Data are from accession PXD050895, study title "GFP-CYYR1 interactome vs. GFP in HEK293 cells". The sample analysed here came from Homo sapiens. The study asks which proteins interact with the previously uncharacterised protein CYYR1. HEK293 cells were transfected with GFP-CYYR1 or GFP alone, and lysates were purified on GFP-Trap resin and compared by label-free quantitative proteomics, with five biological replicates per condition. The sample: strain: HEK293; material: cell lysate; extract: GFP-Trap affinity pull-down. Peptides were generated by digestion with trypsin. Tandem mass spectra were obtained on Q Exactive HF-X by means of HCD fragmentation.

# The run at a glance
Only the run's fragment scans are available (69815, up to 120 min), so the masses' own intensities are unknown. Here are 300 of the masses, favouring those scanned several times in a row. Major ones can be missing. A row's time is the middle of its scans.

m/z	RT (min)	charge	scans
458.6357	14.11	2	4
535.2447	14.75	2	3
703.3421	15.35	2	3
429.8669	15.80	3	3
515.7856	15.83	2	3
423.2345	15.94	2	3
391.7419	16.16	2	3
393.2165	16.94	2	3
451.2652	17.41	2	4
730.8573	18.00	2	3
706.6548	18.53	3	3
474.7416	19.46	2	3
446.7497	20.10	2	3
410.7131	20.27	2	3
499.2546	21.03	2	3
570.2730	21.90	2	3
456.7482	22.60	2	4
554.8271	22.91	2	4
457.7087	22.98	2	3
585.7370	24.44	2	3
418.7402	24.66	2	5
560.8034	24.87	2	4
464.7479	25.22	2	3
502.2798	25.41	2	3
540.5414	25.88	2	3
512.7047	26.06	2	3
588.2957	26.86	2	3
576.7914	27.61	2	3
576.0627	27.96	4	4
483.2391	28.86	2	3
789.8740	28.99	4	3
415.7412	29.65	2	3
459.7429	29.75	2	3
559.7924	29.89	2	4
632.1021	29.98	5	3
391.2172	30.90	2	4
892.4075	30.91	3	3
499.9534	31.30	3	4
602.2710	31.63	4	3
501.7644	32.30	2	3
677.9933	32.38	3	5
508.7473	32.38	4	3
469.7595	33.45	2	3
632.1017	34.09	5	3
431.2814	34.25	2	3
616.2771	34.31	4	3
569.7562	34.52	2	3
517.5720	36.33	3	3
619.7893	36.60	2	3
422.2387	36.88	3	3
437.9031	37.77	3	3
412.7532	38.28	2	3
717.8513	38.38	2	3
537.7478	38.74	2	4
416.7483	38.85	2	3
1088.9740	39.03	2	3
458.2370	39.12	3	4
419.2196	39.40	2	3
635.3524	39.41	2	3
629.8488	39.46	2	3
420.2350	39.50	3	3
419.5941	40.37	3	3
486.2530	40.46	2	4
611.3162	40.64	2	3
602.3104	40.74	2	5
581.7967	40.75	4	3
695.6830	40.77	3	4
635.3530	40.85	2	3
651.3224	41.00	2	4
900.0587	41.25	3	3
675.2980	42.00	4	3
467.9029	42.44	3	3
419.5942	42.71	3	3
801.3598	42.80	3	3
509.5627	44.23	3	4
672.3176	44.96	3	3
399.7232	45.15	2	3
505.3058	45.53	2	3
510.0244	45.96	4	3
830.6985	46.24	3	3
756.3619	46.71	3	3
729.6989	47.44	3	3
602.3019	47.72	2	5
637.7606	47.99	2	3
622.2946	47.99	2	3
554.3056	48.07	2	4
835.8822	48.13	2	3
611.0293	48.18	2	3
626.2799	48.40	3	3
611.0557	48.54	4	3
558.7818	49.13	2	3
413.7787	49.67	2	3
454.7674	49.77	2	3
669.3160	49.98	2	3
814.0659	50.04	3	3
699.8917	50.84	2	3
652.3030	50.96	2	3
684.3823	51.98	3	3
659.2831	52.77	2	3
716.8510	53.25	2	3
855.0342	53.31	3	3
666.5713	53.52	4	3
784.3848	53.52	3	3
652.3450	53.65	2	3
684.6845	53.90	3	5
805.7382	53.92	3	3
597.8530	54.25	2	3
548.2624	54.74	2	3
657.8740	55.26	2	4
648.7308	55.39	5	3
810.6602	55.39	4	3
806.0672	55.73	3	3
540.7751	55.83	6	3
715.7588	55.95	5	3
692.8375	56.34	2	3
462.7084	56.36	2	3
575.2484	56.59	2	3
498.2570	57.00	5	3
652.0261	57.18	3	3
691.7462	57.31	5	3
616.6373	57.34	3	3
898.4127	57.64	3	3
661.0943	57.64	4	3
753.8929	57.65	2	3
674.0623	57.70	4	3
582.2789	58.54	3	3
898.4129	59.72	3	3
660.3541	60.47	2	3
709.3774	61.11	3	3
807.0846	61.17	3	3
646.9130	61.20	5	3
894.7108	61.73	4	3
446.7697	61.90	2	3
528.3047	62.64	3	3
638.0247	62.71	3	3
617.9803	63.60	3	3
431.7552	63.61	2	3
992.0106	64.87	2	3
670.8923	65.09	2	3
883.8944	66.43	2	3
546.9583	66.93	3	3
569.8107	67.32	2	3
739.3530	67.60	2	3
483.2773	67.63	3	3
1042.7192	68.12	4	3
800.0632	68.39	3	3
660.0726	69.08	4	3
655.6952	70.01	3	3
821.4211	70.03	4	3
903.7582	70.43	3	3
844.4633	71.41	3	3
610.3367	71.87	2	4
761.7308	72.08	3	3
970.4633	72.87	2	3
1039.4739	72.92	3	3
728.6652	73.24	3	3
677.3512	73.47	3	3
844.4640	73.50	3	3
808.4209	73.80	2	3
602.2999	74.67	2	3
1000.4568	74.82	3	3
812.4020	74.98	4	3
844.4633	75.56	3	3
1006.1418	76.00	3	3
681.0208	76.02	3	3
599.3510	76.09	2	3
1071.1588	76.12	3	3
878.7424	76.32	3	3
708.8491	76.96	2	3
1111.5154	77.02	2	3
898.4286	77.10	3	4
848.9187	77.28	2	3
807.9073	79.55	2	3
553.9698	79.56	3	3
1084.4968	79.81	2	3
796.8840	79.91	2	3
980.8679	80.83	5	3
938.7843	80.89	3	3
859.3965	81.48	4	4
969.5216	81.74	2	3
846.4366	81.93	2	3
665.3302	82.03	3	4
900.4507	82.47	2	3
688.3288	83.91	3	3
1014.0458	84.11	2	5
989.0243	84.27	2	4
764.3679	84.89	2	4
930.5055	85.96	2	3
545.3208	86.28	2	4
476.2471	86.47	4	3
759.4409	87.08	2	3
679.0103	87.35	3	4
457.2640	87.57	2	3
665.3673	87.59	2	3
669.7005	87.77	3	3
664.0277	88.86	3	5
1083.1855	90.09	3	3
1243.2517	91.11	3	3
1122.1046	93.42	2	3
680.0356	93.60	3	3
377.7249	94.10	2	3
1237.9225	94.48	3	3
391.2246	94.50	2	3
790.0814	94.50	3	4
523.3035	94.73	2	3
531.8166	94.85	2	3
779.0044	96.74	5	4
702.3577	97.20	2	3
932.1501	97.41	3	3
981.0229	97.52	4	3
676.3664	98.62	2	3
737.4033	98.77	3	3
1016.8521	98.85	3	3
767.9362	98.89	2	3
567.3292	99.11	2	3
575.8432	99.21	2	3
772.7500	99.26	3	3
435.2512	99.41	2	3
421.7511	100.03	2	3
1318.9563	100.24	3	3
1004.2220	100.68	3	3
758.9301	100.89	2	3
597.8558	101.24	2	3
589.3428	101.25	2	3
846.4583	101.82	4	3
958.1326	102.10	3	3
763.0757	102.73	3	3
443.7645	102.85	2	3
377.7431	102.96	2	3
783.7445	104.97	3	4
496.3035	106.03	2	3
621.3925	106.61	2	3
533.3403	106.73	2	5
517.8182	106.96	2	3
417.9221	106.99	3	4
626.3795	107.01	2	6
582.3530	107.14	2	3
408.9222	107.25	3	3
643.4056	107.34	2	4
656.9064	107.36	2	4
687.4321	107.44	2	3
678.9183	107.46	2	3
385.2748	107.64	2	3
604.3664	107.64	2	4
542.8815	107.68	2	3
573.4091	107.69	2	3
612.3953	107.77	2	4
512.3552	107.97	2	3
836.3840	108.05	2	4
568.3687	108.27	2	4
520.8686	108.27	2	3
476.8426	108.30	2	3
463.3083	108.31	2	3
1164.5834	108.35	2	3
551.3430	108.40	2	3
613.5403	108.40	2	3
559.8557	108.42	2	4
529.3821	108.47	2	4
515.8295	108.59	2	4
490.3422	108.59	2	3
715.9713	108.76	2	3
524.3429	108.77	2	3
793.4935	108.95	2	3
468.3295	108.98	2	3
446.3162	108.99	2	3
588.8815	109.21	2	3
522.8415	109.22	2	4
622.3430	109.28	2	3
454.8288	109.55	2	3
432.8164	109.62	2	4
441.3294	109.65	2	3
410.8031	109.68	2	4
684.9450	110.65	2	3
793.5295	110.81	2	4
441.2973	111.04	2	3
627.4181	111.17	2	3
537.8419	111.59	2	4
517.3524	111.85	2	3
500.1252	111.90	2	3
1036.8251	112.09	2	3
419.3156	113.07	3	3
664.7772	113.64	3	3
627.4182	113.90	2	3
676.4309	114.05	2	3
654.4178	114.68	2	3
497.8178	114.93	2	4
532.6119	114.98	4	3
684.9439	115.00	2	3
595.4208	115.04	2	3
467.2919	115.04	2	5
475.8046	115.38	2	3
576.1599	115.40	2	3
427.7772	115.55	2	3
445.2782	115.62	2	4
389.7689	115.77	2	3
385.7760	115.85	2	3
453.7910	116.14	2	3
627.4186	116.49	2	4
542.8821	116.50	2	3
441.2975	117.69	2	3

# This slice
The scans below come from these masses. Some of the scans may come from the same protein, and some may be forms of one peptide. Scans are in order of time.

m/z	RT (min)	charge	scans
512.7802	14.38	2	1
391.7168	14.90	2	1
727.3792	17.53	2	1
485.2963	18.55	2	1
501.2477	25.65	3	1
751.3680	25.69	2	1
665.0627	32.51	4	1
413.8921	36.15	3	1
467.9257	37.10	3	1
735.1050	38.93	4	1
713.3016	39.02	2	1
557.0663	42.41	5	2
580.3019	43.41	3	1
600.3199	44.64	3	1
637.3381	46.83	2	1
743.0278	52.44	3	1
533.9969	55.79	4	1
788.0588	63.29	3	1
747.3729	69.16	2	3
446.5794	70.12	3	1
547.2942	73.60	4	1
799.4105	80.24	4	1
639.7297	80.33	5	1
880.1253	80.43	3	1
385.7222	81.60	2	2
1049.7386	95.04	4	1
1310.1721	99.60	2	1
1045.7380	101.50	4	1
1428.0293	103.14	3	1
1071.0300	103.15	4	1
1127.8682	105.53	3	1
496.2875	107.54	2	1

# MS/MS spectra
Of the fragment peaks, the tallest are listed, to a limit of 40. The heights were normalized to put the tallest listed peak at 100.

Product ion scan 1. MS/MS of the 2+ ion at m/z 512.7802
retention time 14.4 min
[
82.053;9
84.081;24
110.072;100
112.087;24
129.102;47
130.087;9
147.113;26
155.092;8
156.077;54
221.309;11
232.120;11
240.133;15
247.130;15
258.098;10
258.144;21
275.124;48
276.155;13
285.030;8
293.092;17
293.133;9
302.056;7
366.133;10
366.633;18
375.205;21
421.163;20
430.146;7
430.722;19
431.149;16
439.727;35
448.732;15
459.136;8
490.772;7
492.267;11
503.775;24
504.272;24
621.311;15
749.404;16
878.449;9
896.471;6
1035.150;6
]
Rank 1: RTPHEKEK, probable
Ions assigned:
- 147.11: y1+
- 276.16: y2+
- 492.27: b4+
- 621.31: b5+
- 749.40: b6+
- 375.21: b6++
- 878.45: b7+
- 439.73: b7++
- 129.10: y1-H2O+
- 130.09: y1-NH3+
- 258.14: y2-H2O+
- 430.72: b7-H2O++
- 503.78: precursor-H2O++
- 84.08: imm. K-NH3
- 110.07: imm. H
- 112.09: imm. R-NH3
- 504.27: precursor-H2O++ 13C

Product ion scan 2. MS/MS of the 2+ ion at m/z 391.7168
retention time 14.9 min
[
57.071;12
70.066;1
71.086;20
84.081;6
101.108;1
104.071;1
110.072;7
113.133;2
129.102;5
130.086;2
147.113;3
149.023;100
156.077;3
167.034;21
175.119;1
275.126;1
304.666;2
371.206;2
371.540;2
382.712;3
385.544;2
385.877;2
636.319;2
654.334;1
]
Rank 1: AGDRVHK, uncertain
Ions assigned:
- 147.11: y1+
- 636.32: b6+
- 129.10: y1-H2O+
- 130.09: y1-NH3+
- 382.71: precursor-H2O++
- 84.08: imm. K-NH3
- 101.11: imm. K
- 110.07: imm. H

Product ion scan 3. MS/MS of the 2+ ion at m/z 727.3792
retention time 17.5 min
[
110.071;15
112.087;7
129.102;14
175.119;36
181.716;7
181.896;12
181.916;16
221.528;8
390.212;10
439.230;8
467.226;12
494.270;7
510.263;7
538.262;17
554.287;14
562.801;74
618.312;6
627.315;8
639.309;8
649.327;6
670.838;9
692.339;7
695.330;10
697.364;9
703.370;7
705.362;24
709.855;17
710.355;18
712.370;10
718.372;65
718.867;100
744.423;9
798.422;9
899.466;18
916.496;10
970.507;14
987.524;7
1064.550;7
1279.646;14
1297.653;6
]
Rank 1: LSEHATAPTRGSAR, secure
Ions assigned:
- 175.12: y1+
- 390.21: y4+
- 916.50: y9+
- 987.52: y10+
- 494.27: y10++
- 562.80: y11++
- 627.32: y12++
- 670.84: y13++
- 467.23: b4+
- 538.26: b5+
- 639.31: b6+
- 710.36: b7+
- 1064.55: b10+
- 1279.65: b13+
- 798.42: y8-NH3+
- 899.47: y9-NH3+
- 970.51: y10-NH3+
- 554.29: y11-NH3++
- 618.31: y12-H2O++
- 692.34: b7-H2O+
- 439.23: a4+
- 718.37: precursor-H2O++
- 718.87: precursor-NH3++
- 110.07: imm. H
- 112.09: imm. R-NH3

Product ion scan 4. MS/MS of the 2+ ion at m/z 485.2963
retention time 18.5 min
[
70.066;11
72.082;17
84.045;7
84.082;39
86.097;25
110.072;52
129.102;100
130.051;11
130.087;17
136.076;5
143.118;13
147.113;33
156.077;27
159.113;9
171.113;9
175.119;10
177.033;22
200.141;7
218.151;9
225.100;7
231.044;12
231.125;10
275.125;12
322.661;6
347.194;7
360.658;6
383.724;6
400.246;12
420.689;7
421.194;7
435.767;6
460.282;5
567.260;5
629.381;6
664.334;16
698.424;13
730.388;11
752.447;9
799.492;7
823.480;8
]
Rank 1: VAPRSGLAAK, probable
Ions assigned:
- 147.11: y1+
- 218.15: y2+
- 799.49: y8+
- 400.25: y8++
- 435.77: y9++
- 171.11: b2+
- 752.45: b8+
- 823.48: b9+
- 129.10: y1-H2O+
- 130.09: y1-NH3+
- 200.14: y2-H2O+
- 143.12: a2+
- 70.07: imm. P
- 72.08: imm. V
- 84.08: imm. K-NH3
- 86.10: imm. L/I

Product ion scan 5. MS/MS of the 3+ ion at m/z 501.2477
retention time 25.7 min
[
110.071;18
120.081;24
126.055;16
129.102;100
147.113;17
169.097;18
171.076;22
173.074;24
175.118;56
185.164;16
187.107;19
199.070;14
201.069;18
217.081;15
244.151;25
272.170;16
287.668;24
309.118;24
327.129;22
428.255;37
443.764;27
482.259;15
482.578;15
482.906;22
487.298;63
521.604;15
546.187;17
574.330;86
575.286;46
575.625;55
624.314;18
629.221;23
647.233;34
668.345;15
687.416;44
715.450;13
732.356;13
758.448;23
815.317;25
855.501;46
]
Rank 1: PCSEETPAISPSKR, secure
Ions assigned:
- 175.12: y1+
- 487.30: y4+
- 244.15: y4++
- 574.33: y5+
- 287.67: y5++
- 687.42: y6+
- 758.45: y7+
- 855.50: y8+
- 428.26: y8++
- 201.07: b2+
- 546.19: b5+
- 647.23: b6+
- 815.32: b8+
- 629.22: b6-H2O+
- 173.07: a2+
- 169.10: internal PA
- 199.07: internal SE-H2O
- 217.08: internal SE

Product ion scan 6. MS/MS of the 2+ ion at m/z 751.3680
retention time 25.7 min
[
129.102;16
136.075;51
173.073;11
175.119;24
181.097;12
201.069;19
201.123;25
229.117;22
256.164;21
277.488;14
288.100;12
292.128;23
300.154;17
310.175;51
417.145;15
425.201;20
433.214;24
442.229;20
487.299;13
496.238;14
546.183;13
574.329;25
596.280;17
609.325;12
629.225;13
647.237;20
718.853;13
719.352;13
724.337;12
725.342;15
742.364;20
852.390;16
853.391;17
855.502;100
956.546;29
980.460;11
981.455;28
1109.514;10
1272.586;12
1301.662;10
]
The same neutral mass as scan 5, at another charge and at about the same time. The peaks in common include that scan's b2+, b5+, b6+, y1+, y4+, y5+ and y8+.
Rank 1: PCSEETPAISPSKR, secure
Ions assigned:
- 175.12: y1+
- 487.30: y4+
- 574.33: y5+
- 855.50: y8+
- 956.55: y9+
- 1301.66: y12+
- 201.07: b2+
- 288.10: b3+
- 417.15: b4+
- 546.18: b5+
- 647.24: b6+
- 629.23: b6-H2O+
- 173.07: a2+
- 742.36: precursor-H2O++

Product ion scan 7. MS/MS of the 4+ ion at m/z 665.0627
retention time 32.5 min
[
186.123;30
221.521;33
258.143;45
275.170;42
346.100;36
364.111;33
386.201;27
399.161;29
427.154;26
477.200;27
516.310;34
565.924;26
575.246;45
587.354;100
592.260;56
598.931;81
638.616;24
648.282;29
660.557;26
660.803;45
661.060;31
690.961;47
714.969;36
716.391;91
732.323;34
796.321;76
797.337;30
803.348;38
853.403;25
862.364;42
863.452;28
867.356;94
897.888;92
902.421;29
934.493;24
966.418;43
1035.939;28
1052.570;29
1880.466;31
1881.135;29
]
Rank 1: SDSHGPKEDGGFRHSEAFEALQQK, probable
Ions assigned:
- 275.17: y2+
- 516.31: y4+
- 587.35: y5+
- 716.39: y6+
- 863.45: y7+
- 934.49: y8+
- 427.15: b4+
- 477.20: b9++
- 862.36: b16++
- 575.25: b16+++
- 897.89: b17++
- 598.93: b17+++
- 1035.94: b19++
- 690.96: b19+++
- 258.14: y2-NH3+
- 386.20: y3-NH3+
- 399.16: a4+
- 660.56: precursor-H2O++++
- 660.80: precursor-NH3++++
- 661.06: precursor-NH3++++ 13C

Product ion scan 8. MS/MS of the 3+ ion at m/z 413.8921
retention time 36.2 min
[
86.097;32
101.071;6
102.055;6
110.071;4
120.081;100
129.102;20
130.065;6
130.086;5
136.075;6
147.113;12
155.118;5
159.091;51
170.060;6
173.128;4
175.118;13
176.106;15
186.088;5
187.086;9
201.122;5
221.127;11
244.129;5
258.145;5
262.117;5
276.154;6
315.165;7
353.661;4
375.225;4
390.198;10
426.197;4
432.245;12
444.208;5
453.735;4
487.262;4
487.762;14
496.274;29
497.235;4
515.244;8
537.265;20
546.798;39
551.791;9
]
Rank 1: FTQNLSAFRR, secure
Ions assigned:
- 175.12: y1+
- 375.23: y6++
- 432.25: y7++
- 496.27: y8++
- 546.80: y9++
- 487.76: y8-NH3++
- 221.13: a2+
- 173.13: internal LS-CO
- 201.12: internal LS
- 86.10: imm. L/I
- 101.07: imm. Q
- 120.08: imm. F
Likely also present: KDAEAWFNEK, charge 3, m/z 413.20; its peaks: y1+ 147.11, b2+ 244.13, y2+ 276.15, b3+ 315.17, y3+ 390.20, b4+ 444.21, b5+ 515.24, y4+ 537.27

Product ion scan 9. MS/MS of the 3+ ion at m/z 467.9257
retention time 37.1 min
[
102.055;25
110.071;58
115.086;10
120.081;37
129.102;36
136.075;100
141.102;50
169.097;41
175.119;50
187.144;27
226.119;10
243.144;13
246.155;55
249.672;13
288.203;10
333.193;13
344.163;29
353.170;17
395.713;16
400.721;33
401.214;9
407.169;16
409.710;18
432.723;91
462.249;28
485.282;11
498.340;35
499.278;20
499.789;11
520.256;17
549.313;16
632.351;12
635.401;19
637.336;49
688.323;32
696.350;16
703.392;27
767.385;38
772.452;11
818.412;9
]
Rank 1: KGDRIAQLICER, probable
Ions assigned:
- 175.12: y1+
- 407.17: y3+
- 520.26: y4+
- 637.34: y11++
- 169.10: b2-NH3+
- 462.25: precursor-NH3+++
- 102.06: imm. E
Likely also present: HLEHSTIIYEDPQHHPLLR, charge 5, m/z 467.84; its peaks: y2+ 288.20, y4+ 498.34, y5+ 635.40, y6+ 772.45, b7+ 818.41

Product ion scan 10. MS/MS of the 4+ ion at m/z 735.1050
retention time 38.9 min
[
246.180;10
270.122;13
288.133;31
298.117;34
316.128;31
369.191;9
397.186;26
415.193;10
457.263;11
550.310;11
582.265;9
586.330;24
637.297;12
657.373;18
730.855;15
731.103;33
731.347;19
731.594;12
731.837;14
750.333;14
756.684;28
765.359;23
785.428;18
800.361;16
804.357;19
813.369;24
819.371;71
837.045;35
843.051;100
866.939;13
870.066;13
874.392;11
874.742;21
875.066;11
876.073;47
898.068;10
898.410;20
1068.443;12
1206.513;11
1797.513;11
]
Rank 1: RYFDGSGGNNHAVEHYRETGYPLAVK, uncertain
Ions assigned:
- 246.18: y2+
- 866.94: y15++
- 582.27: b4+
- 1068.44: b10+
- 804.36: b21+++
- 874.39: b23+++
- 898.07: b24+++
- 730.86: precursor-NH3++++
- 731.10: precursor-NH3++++ 13C
- 731.35: precursor-NH3++++ 13C2
- 731.59: precursor-NH3++++ 13C3
- 898.41: b24+++ 13C

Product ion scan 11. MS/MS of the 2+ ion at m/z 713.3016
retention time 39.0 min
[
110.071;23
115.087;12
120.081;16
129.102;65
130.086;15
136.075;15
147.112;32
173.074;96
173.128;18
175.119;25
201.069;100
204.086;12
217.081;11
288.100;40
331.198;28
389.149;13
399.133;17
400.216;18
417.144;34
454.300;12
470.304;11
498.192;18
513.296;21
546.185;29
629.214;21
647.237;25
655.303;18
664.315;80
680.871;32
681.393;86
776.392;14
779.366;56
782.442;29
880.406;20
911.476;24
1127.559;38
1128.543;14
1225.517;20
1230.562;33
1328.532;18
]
Compared with scan 5, the neutral mass is about 76.13 Da lighter. The peaks in common include scan 5's b2+, b5+ and b6+. Shifted by that mass: scan 5's y5+ to 498.19 (y4+ here), y8+ to 779.37 (y7+ here).
Rank 1: PCSEETPAIS(ph)PSK, secure
Ions assigned:
- 147.11: y1+
- 331.20: y3+
- 498.19: y4+
- 779.37: y7+
- 880.41: y8+
- 1225.52: y11+
- 1328.53: y12+
- 201.07: b2+
- 288.10: b3+
- 417.14: b4+
- 546.19: b5+
- 647.24: b6+
- 129.10: y1-H2O+
- 130.09: y1-NH3+
- 400.22: y4-H3PO4+
- 513.30: y5-H3PO4+
- 681.39: y7-H3PO4+
- 782.44: y8-H3PO4+
- 911.48: y9-H3PO4+
- 1127.56: y11-H3PO4+
- 1230.56: y12-H3PO4+
- 399.13: b4-H2O+
- 629.21: b6-H2O+
- 173.07: a2+
- 389.15: a4+
- 664.32: precursor-H3PO4++
- 217.08: internal SE

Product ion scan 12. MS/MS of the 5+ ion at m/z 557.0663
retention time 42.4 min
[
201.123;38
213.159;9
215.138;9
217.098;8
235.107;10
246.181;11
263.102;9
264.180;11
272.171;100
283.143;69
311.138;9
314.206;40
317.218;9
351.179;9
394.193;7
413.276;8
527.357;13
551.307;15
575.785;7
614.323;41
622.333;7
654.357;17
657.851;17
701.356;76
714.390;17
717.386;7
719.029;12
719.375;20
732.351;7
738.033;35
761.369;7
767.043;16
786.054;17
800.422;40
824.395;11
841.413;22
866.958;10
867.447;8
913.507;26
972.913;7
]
Rank 1: YFDGSGGNNHAVEHYRETGYPLAVK, probable
Ions assigned:
- 246.18: y2+
- 317.22: y3+
- 527.36: y5+
- 264.18: y5++
- 717.39: y12++
- 866.96: y15++
- 719.03: y19+++
- 738.03: y20+++
- 767.04: y21+++
- 786.05: y22+++
- 824.40: y23+++
- 311.14: b2+
- 413.28: y4-NH3+
- 283.14: a2+
Likely also present: SILVSPTGPSR, charge 2, m/z 557.32; its peaks: b2+ 201.12, b3+ 314.21, y6+ 614.32, y7+ 701.36, y8+ 800.42, y9+ 913.51

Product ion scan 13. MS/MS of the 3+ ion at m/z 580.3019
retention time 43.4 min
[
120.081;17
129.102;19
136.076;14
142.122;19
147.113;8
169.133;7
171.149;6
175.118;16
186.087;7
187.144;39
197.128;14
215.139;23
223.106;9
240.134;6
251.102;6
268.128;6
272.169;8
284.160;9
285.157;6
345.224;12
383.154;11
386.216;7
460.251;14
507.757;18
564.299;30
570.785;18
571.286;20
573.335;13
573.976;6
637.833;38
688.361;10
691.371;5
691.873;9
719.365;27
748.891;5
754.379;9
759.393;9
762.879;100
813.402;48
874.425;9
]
Rank 1: ITSYFLNEGSQARPR, secure
Ions assigned:
- 175.12: y1+
- 272.17: y2+
- 386.22: y7++
- 507.76: y9++
- 564.30: y10++
- 637.83: y11++
- 719.37: y12++
- 762.88: y13++
- 813.40: y14++
- 215.14: b2+
- 197.13: b2-H2O+
- 284.16: b3-H2O+
- 187.14: a2+
- 223.11: internal SY-CO
- 251.10: internal SY
- 120.08: imm. F
- 136.08: imm. Y

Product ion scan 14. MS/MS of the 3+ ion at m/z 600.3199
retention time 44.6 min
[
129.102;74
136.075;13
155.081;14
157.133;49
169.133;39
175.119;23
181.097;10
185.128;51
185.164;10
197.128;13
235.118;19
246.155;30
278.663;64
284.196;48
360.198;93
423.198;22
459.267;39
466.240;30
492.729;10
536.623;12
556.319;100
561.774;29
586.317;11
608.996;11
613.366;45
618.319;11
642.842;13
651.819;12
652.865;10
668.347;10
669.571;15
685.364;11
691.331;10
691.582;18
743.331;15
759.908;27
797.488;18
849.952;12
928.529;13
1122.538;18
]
Rank 1: RQAEEEKMALPELVR, probable
Ions assigned:
- 175.12: y1+
- 613.37: y5+
- 797.49: y7+
- 928.53: y8+
- 743.33: b6+
- 492.73: b8-H2O++
Likely also present: ALVLPHIASHHQVDPTEPVGGAR, charge 4, m/z 601.07; its peaks: b2+ 185.13, y2+ 246.16, b3+ 284.20, y4+ 360.20, y5+ 459.27, y6+ 556.32, y7+ 685.36

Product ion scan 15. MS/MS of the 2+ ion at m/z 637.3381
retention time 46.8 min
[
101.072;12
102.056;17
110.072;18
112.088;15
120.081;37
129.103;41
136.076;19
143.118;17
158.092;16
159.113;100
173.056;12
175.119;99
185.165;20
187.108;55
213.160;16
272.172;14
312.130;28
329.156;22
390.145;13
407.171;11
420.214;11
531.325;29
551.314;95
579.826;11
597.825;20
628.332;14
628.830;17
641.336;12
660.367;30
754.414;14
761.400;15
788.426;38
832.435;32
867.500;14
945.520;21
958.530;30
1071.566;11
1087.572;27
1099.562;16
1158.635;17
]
Rank 1: GDRIAQLICER, secure
Ions assigned:
- 175.12: y1+
- 407.17: y3+
- 761.40: y6+
- 832.44: y7+
- 945.52: y8+
- 551.31: y9++
- 173.06: b2+
- 329.16: b3+
- 641.34: b6+
- 754.41: b7+
- 867.50: b8+
- 1099.56: b10+
- 158.09: y1-NH3+
- 390.15: y3-NH3+
- 312.13: b3-NH3+
- 1071.57: a10+
- 628.33: precursor-H2O++
- 628.83: precursor-NH3++
- 101.07: imm. Q
- 102.06: imm. E
- 112.09: imm. R-NH3

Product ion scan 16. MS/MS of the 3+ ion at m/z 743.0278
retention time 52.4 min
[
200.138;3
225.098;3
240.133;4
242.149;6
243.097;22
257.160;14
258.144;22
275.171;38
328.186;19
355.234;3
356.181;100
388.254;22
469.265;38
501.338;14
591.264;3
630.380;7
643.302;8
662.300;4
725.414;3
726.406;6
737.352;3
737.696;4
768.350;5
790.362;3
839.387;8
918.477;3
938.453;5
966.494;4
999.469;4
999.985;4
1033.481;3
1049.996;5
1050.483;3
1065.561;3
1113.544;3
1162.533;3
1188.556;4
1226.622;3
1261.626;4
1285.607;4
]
Rank 1: KTFFEELAVEDKQAGEEEK, probable
Ions assigned:
- 591.26: y5+
- 662.30: y6+
- 790.36: y7+
- 1033.48: y9+
- 1162.53: y10+
- 999.47: y17++
- 1050.00: y18++
- 966.49: b8+
- 1065.56: b9+
- 258.14: y2-H2O+
- 737.35: precursor-NH3+++

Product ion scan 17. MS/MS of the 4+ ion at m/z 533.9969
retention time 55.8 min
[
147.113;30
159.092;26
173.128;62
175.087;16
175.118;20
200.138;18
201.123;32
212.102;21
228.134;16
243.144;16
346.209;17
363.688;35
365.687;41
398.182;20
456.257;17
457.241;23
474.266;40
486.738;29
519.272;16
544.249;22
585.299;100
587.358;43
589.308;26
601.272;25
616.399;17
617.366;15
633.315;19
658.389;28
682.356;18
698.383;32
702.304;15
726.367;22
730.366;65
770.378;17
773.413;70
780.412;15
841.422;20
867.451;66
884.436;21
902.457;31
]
Rank 1: RGDFIHVM(ox)DNSDPNWWK, secure
Ions assigned:
- 147.11: y1+
- 519.27: y3+
- 633.32: y4+
- 730.37: y5+
- 365.69: y5++
- 589.31: b5+
- 726.37: b6+
- 363.69: b6++
- 486.74: b8++
- 544.25: b9++
- 601.27: b10++
- 702.30: b12++
- 398.18: internal PNW
- 159.09: imm. W
Likely also present: NKLNDLEDALQQAK, charge 3, m/z 533.95; its peaks: b2+ 243.14, y3+ 346.21, y4+ 474.27, b5+ 585.30, y6+ 658.39, b6+ 698.38, y7+ 773.41, y8+ 902.46

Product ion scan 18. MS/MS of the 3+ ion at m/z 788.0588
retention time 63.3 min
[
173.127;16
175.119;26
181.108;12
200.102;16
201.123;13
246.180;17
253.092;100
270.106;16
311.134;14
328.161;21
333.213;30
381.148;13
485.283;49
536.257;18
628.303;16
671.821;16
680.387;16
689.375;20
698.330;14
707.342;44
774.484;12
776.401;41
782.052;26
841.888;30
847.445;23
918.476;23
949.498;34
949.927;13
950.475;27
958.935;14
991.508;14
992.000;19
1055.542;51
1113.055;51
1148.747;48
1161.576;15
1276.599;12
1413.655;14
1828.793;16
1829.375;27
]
Rank 1: HDGAFLIRESESAPGDFSLSVK, probable
Ions assigned:
- 246.18: y2+
- 333.21: y3+
- 680.39: y6+
- 949.50: y9+
- 991.51: y18++
- 1055.54: y20++
- 1113.06: y21++
- 253.09: b2+
- 381.15: b4+
- 628.30: b11++
- 671.82: b12++
- 1413.66: b13+
- 707.34: b13++
- 841.89: b16++
- 958.94: b18++
- 698.33: b13-H2O++
- 949.93: b18-H2O++
- 782.05: precursor-H2O+++
- 173.13: internal SL-CO
- 201.12: internal SL
- 270.11: internal PGD

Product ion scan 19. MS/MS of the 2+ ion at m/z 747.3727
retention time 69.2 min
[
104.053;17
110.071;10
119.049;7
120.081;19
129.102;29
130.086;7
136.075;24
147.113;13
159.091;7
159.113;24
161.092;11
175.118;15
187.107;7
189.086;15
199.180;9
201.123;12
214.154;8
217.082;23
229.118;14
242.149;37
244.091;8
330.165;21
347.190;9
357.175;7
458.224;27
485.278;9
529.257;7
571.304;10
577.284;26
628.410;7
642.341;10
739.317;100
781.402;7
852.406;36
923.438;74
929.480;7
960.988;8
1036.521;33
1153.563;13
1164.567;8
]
Rank 1: TDIQIALPSGCYGR, secure
Ions assigned:
- 175.12: y1+
- 739.32: y7+
- 852.41: y8+
- 923.44: y9+
- 1036.52: y10+
- 217.08: b2+
- 330.17: b3+
- 458.22: b4+
- 571.30: b5+
- 642.34: b6+
- 189.09: a2+
- 201.12: internal DI-CO
- 214.15: internal IQ-CO
- 229.12: internal DI
- 242.15: internal IQ
- 357.18: internal DIQ
- 136.08: imm. Y

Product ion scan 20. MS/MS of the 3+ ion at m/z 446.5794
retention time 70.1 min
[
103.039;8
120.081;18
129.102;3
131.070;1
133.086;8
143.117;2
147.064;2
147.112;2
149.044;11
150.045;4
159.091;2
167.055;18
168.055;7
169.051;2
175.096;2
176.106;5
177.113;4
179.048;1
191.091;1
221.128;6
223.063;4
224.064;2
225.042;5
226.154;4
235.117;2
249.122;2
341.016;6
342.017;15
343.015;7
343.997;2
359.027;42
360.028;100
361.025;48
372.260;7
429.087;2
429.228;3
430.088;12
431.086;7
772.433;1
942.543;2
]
Rank 1: FTFGLDWVPKK, probable
Ions assigned:
- 147.11: y1+
- 372.26: y3+
- 772.43: y6+
- 942.54: y8+
- 249.12: b2+
- 129.10: y1-H2O+
- 221.13: a2+
- 120.08: imm. F
- 159.09: imm. W

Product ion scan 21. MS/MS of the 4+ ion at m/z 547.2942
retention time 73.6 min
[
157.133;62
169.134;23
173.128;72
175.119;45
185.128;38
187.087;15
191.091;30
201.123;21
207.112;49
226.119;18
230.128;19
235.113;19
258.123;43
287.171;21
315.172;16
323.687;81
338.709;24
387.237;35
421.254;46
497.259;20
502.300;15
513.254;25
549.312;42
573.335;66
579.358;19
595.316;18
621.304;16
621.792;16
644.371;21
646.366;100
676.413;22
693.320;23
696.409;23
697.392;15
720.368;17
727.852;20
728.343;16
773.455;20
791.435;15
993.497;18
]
Rank 1: AWLKEHVEPVFGFPQFVR, probable
Ions assigned:
- 175.12: y1+
- 421.25: y3+
- 549.31: y4+
- 646.37: y5+
- 323.69: y5++
- 258.12: b2+
- 497.26: b8++
- 595.32: b10++
- 315.17: y5-NH3++
- 230.13: a2+

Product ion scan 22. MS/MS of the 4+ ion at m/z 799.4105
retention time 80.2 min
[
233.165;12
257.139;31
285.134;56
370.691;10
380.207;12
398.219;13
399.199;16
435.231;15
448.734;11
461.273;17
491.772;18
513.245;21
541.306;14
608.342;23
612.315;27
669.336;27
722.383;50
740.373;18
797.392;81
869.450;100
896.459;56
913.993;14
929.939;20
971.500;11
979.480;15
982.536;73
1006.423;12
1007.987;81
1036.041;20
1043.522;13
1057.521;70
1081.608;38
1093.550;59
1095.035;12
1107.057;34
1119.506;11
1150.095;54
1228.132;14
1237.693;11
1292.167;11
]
Rank 1: HFIDVGAGVIDEDYRGNVGVVLFNFGKEK, secure
Ions assigned:
- 461.27: y4+
- 608.34: y5+
- 722.38: y6+
- 869.45: y7+
- 435.23: y7++
- 982.54: y8+
- 491.77: y8++
- 1081.61: y9+
- 541.31: y9++
- 1237.69: y11+
- 913.99: y16++
- 1036.04: y18++
- 1093.55: y19++
- 1150.10: y20++
- 1228.13: y22++
- 1292.17: y24++
- 285.13: b2+
- 398.22: b3+
- 513.25: b4+
- 612.32: b5+
- 669.34: b6+
- 740.37: b7+
- 370.69: b7++
- 797.39: b8+
- 399.20: b8++
- 896.46: b9+
- 448.73: b9++
- 929.94: b17++
- 979.48: b18++
- 1007.99: b19++
- 1057.52: b20++
- 1107.06: b21++
- 380.21: b3-H2O+
- 257.14: a2+

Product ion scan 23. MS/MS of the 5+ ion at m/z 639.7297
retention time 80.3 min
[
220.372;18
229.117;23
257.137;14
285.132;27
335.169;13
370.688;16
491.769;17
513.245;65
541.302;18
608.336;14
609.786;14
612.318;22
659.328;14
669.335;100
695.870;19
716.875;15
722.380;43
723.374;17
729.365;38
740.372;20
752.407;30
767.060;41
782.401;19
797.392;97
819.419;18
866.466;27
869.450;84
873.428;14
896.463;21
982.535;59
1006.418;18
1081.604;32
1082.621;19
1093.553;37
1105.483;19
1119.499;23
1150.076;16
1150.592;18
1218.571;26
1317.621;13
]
Same neutral mass as scan 22, in a different charge state and at about the same time. The peaks in common include that scan's y6+, y7+, y8+, y8++, y9+, y9++, y19++ and y20++.
Rank 1: HFIDVGAGVIDEDYRGNVGVVLFNFGKEK, probable
Ions assigned:
- 608.34: y5+
- 722.38: y6+
- 869.45: y7+
- 982.54: y8+
- 491.77: y8++
- 1081.60: y9+
- 541.30: y9++
- 1093.55: y19++
- 729.37: y19+++
- 1150.08: y20++
- 767.06: y20+++
- 285.13: b2+
- 513.25: b4+
- 612.32: b5+
- 669.34: b6+
- 335.17: b6++
- 740.37: b7+
- 370.69: b7++
- 797.39: b8+
- 896.46: b9+
- 257.14: a2+
- 229.12: internal ID

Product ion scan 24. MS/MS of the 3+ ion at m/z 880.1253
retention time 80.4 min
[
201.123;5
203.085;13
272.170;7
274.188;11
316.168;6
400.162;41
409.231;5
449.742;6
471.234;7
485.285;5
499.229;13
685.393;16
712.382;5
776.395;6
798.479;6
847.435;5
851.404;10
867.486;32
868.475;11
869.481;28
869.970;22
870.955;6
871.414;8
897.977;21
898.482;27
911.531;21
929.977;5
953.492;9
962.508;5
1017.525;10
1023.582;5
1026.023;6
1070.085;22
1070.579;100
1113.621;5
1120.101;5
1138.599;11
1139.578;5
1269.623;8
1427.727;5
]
Rank 1: MALSGQQQGPPVAEMMLALGPKEVR, probable
Ions assigned:
- 274.19: y2+
- 685.39: y6+
- 798.48: y7+
- 869.48: y16++
- 897.98: y17++
- 1026.02: y19++
- 203.09: b2+
- 316.17: b3+
- 1427.73: y13-NH3+
- 953.49: y18-NH3++
- 1017.53: y19-NH3++
- 898.48: y17++ 13C

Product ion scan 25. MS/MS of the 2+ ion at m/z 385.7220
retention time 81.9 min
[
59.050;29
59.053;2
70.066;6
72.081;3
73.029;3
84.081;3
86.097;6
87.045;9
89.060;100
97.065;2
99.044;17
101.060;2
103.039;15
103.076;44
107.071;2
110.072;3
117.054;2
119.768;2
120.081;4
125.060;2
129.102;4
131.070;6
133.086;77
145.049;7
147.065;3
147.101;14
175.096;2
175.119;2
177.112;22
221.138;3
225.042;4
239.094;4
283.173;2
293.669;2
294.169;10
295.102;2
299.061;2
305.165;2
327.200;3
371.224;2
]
Rank 1: no peptide assigned

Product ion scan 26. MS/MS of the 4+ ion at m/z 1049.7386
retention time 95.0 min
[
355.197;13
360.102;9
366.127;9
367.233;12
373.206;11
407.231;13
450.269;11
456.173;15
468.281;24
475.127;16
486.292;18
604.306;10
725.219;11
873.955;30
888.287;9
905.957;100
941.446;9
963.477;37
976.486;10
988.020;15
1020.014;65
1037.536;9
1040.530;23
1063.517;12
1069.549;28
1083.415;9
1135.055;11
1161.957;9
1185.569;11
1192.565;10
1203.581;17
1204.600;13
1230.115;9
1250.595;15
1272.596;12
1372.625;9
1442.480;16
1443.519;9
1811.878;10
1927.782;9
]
Rank 1: LGTITPDGADVYSYDEDDMVLDPSLAEHLSHFGIDM(ox)LK, probable
Ions assigned:
- 407.23: y3+
- 976.49: y8+
- 1063.52: y9+
- 905.96: y16++
- 604.31: y16+++
- 963.48: y17++
- 1020.01: y18++
- 1069.55: y19++
- 1135.06: y20++
- 1192.57: y21++
- 486.29: b5+
- 941.45: b10+
- 1040.53: b11+
- 1203.58: b12+
- 1927.78: b18+
- 873.96: y16-CH4SO++
- 367.23: b4-H2O+
- 468.28: b5-H2O+
- 1185.57: b12-H2O+
- 1272.60: b13-H2O+
- 360.10: internal DED
- 366.13: internal SYD
- 373.21: internal GTIT
- 456.17: internal PDGAD
- 475.13: internal DEDD

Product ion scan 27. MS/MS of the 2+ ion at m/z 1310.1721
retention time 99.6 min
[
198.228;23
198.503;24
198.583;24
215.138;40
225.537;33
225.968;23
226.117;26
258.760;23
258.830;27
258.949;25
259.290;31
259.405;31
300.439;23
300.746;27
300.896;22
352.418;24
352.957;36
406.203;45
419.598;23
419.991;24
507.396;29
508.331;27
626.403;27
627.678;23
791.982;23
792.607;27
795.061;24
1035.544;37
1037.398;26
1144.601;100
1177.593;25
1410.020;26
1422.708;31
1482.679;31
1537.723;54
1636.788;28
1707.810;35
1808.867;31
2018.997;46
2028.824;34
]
Rank 1: TLVADTPLTAVDFMPDGATLAIGSSR, probable
Ions assigned:
- 406.20: y4+
- 1144.60: y12+
- 1422.71: y14+
- 1537.72: y15+
- 1636.79: y16+
- 1707.81: y17+
- 1808.87: y18+
- 2019.00: y20+
- 215.14: b2+

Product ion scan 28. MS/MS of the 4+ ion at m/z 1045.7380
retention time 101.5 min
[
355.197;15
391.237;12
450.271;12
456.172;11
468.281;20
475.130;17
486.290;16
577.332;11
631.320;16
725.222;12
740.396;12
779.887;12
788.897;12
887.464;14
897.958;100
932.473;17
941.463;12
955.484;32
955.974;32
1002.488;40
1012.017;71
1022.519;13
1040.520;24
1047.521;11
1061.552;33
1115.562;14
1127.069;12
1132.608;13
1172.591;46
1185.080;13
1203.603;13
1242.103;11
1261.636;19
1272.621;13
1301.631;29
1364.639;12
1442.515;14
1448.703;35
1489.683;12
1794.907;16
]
Relative to scan 26, this peptide measures about 16.00 Da lighter. Shared peaks include scan 26's b5+, b10+, b11+ and b12+. Moved by the same mass, divided by the ion's charge: that scan's y3+ to 391.24, y9+ to 1047.52, y16++ to 897.96, y17++ to 955.48, y18++ to 1012.02.
Rank 1: LGTITPDGADVYSYDEDDMVLDPSLAEHLSHFGIDMLK, probable
Ions assigned:
- 391.24: y3+
- 1047.52: y9+
- 1794.91: y16+
- 897.96: y16++
- 955.48: y17++
- 1012.02: y18++
- 1061.55: y19++
- 1127.07: y20++
- 1242.10: y22++
- 486.29: b5+
- 941.46: b10+
- 1040.52: b11+
- 1203.60: b12+
- 468.28: b5-H2O+
- 1022.52: b11-H2O+
- 1272.62: b13-H2O+
- 456.17: internal PDGAD
- 475.13: internal DEDD
Likely also present: RTLSSSTQASLEIDSLFEGIDFYTSITR, charge 3, m/z 1046.53; its peaks: y5+ 577.33, y6+ 740.40, y7+ 887.46, b9+ 932.47, y8+ 1002.49, y10+ 1172.59, b12+ 1261.64, y11+ 1301.63, y12+ 1448.70

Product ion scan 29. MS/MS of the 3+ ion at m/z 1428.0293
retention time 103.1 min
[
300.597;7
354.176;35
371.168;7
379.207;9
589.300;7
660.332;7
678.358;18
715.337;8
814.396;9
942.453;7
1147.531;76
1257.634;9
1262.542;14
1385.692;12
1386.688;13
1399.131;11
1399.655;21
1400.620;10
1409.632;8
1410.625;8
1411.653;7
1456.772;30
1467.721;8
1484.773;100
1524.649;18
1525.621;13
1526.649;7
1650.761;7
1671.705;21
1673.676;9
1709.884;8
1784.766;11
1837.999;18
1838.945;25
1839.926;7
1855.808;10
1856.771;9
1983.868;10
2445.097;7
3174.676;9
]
Rank 1: NQQIFLRDIEQVPQQ(deam)PTYVQALFDFDPQEDGELGFR, uncertain / NQQIFLRDIEQVPQQPTYVQ(deam)ALFDFDPQEDGELGFR, outside chance / NQQIFLRDIEQVPQQPTYVQALFDFDPQEDGELGFR at M+1, outside chance
Ions assigned (best match):
- 379.21: y3+
- 678.36: y6+
- 1147.53: y10+
- 1262.54: y11+
- 1409.63: y12+
- 1524.65: y13+
- 1671.71: y14+
- 1784.77: y15+
- 1855.81: y16+
- 1983.87: y17+
- 1399.66: y24++
- 371.17: b3+
- 1257.63: b10+
- 1385.69: b11+
- 1484.77: b12+
- 1709.88: b14+
- 1838.95: b15+
- 660.33: y6-H2O+
- 1467.72: b12-NH3+
- 1456.77: a12+
- 1386.69: b11+ 13C
- 1410.63: y12+ 13C

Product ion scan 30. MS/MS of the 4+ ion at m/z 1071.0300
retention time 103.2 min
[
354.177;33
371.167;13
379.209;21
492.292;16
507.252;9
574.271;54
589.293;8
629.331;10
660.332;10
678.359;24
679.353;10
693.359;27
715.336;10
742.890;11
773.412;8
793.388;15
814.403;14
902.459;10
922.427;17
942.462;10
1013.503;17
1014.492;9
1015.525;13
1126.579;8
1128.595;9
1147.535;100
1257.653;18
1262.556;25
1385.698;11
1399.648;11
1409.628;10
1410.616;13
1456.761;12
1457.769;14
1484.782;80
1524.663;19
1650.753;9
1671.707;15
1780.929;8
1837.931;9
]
Rank 1: NQQIFLRDIEQVPQQPTYVQALFDFDPQEDGELGFR, probable
Ions assigned:
- 379.21: y3+
- 492.29: y4+
- 678.36: y6+
- 793.39: y7+
- 922.43: y8+
- 1147.54: y10+
- 574.27: y10++
- 1262.56: y11+
- 1409.63: y12+
- 1524.66: y13+
- 1671.71: y14+
- 371.17: b3+
- 1015.53: b8+
- 1128.60: b9+
- 1257.65: b10+
- 629.33: b10++
- 1385.70: b11+
- 693.36: b11++
- 1484.78: b12+
- 742.89: b12++
- 1837.93: b15+
- 354.18: internal PQQ
- 589.29: internal PTYVQ
- 660.33: internal PTYVQA
- 715.34: internal PQQPTY

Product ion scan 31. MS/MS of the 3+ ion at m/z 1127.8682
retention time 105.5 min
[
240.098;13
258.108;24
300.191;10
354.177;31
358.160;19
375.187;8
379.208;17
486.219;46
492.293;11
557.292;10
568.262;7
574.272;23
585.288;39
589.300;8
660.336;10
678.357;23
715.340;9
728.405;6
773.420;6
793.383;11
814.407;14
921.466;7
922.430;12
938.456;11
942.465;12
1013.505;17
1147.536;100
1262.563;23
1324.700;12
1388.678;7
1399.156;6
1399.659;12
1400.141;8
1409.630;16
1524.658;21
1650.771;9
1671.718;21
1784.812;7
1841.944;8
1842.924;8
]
Against scan 30, the neutral mass is about 899.51 Da lighter. The peaks in common include scan 30's y7+, y8+, y10+, y10++, y11+, y12+, y13+ and y14+. Moved by the same mass: that scan's b12+ to 585.29 (b5+ here).
Rank 1: DIEQVPQQPTYVQALFDFDPQEDGELGFR, secure
Ions assigned:
- 379.21: y3+
- 492.29: y4+
- 678.36: y6+
- 793.38: y7+
- 922.43: y8+
- 1147.54: y10+
- 574.27: y10++
- 1262.56: y11+
- 1409.63: y12+
- 1524.66: y13+
- 1671.72: y14+
- 1784.81: y15+
- 1399.16: y24++
- 358.16: b3+
- 486.22: b4+
- 585.29: b5+
- 938.46: b8+
- 568.26: b5-NH3+
- 557.29: a5+
- 240.10: internal EQ-H2O
- 258.11: internal EQ
- 354.18: internal PQQ
- 589.30: internal PTYVQ
- 660.34: internal PTYVQA
- 715.34: internal PQQPTY
- 1399.66: y24++ 13C

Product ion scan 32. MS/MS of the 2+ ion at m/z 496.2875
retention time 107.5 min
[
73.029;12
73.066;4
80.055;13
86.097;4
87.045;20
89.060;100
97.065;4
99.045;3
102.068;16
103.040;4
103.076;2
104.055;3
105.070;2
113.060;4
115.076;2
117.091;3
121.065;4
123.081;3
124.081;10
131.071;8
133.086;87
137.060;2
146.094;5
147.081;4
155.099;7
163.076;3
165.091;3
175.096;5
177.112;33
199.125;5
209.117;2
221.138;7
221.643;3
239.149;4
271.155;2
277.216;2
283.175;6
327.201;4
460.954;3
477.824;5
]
Rank 1: no peptide assigned

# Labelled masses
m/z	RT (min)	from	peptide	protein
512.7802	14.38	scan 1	RTPHEKEK	TFCP2
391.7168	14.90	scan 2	AGDRVHK (uncertain)	USP5, if the peptide is right
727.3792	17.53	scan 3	LSEHATAPTRGSAR	DUT
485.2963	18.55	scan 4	VAPRSGLAAK	DUT
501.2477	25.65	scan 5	PCSEETPAISPSKR	a variant or close relative of DUT
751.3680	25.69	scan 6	PCSEETPAISPSKR	a variant or close relative of DUT
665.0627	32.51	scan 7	SDSHGPKEDGGFRHSEAFEALQQK	CKAP4
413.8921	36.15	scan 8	FTQNLSAFRR	XPO7
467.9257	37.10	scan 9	KGDRIAQLICER	DUT
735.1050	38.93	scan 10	RYFDGSGGNNHAVEHYRETGYPLAVK (uncertain)	USP5, if the peptide is right
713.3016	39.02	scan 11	PCSEETPAIS(ph)PSK	a variant or close relative of DUT
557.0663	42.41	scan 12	YFDGSGGNNHAVEHYRETGYPLAVK	USP5
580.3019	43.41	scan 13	ITSYFLNEGSQARPR	RNASEH2A
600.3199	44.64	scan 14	RQAEEEKMALPELVR	USP5
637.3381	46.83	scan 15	GDRIAQLICER	DUT
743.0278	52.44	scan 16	KTFFEELAVEDKQAGEEEK	ABCF1
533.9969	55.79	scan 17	RGDFIHVM(ox)DNSDPNWWK	GRB2
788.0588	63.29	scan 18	HDGAFLIRESESAPGDFSLSVK	GRB2
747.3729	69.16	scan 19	TDIQIALPSGCYGR	DUT
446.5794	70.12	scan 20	FTFGLDWVPKK	USP5 (or a close relative)
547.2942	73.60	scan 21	AWLKEHVEPVFGFPQFVR	RNASEH2A
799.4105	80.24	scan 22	HFIDVGAGVIDEDYRGNVGVVLFNFGKEK	DUT
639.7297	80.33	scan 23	HFIDVGAGVIDEDYRGNVGVVLFNFGKEK	DUT
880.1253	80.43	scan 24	MALSGQQQGPPVAEMMLALGPKEVR	EARS2
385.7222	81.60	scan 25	unknown	-
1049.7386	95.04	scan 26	LGTITPDGADVYSYDEDDMVLDPSLAEHLSHFGIDM(ox)LK	USP5
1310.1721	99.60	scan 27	TLVADTPLTAVDFMPDGATLAIGSSR	NEDD1
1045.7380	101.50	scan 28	LGTITPDGADVYSYDEDDMVLDPSLAEHLSHFGIDMLK	USP5
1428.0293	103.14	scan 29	NQQIFLRDIEQVPQQ(deam)PTYVQALFDFDPQEDGELGFR (uncertain)	GRB2, if the peptide is right
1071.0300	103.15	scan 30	NQQIFLRDIEQVPQQPTYVQALFDFDPQEDGELGFR	GRB2
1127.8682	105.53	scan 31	DIEQVPQQPTYVQALFDFDPQEDGELGFR	GRB2
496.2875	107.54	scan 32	unknown	-

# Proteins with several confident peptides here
- Scans 3, 4, 5, 6, 9, 11, 15, 19, 22 and 23: 8 peptides of Deoxyuridine 5'-triphosphate nucleotidohydrolase, mitochondrial (DUT, P33316) or of its close relatives.
- Scans 12, 14, 20, 26 and 28: 4 peptides of Ubiquitin carboxyl-terminal hydrolase 5 (USP5, P45974). These scans cover residues 223-285, 510-524 and 576-586 of its 858 residues. 1 of the peptides could also come from a close relative. Scans 2 and 10 may belong here too.
- Scans 13 and 21: 2 peptides of Ribonuclease H2 subunit A (RNASEH2A, O75792). These scans cover residues 218-235 and 268-282 of its 299 residues.
- Scans 17, 18, 30 and 31: 4 peptides of Growth factor receptor-bound protein 2 (GRB2, P62993). These scans cover residues 79-100 and 143-195 of its 217 residues. Scan 29 may belong here too.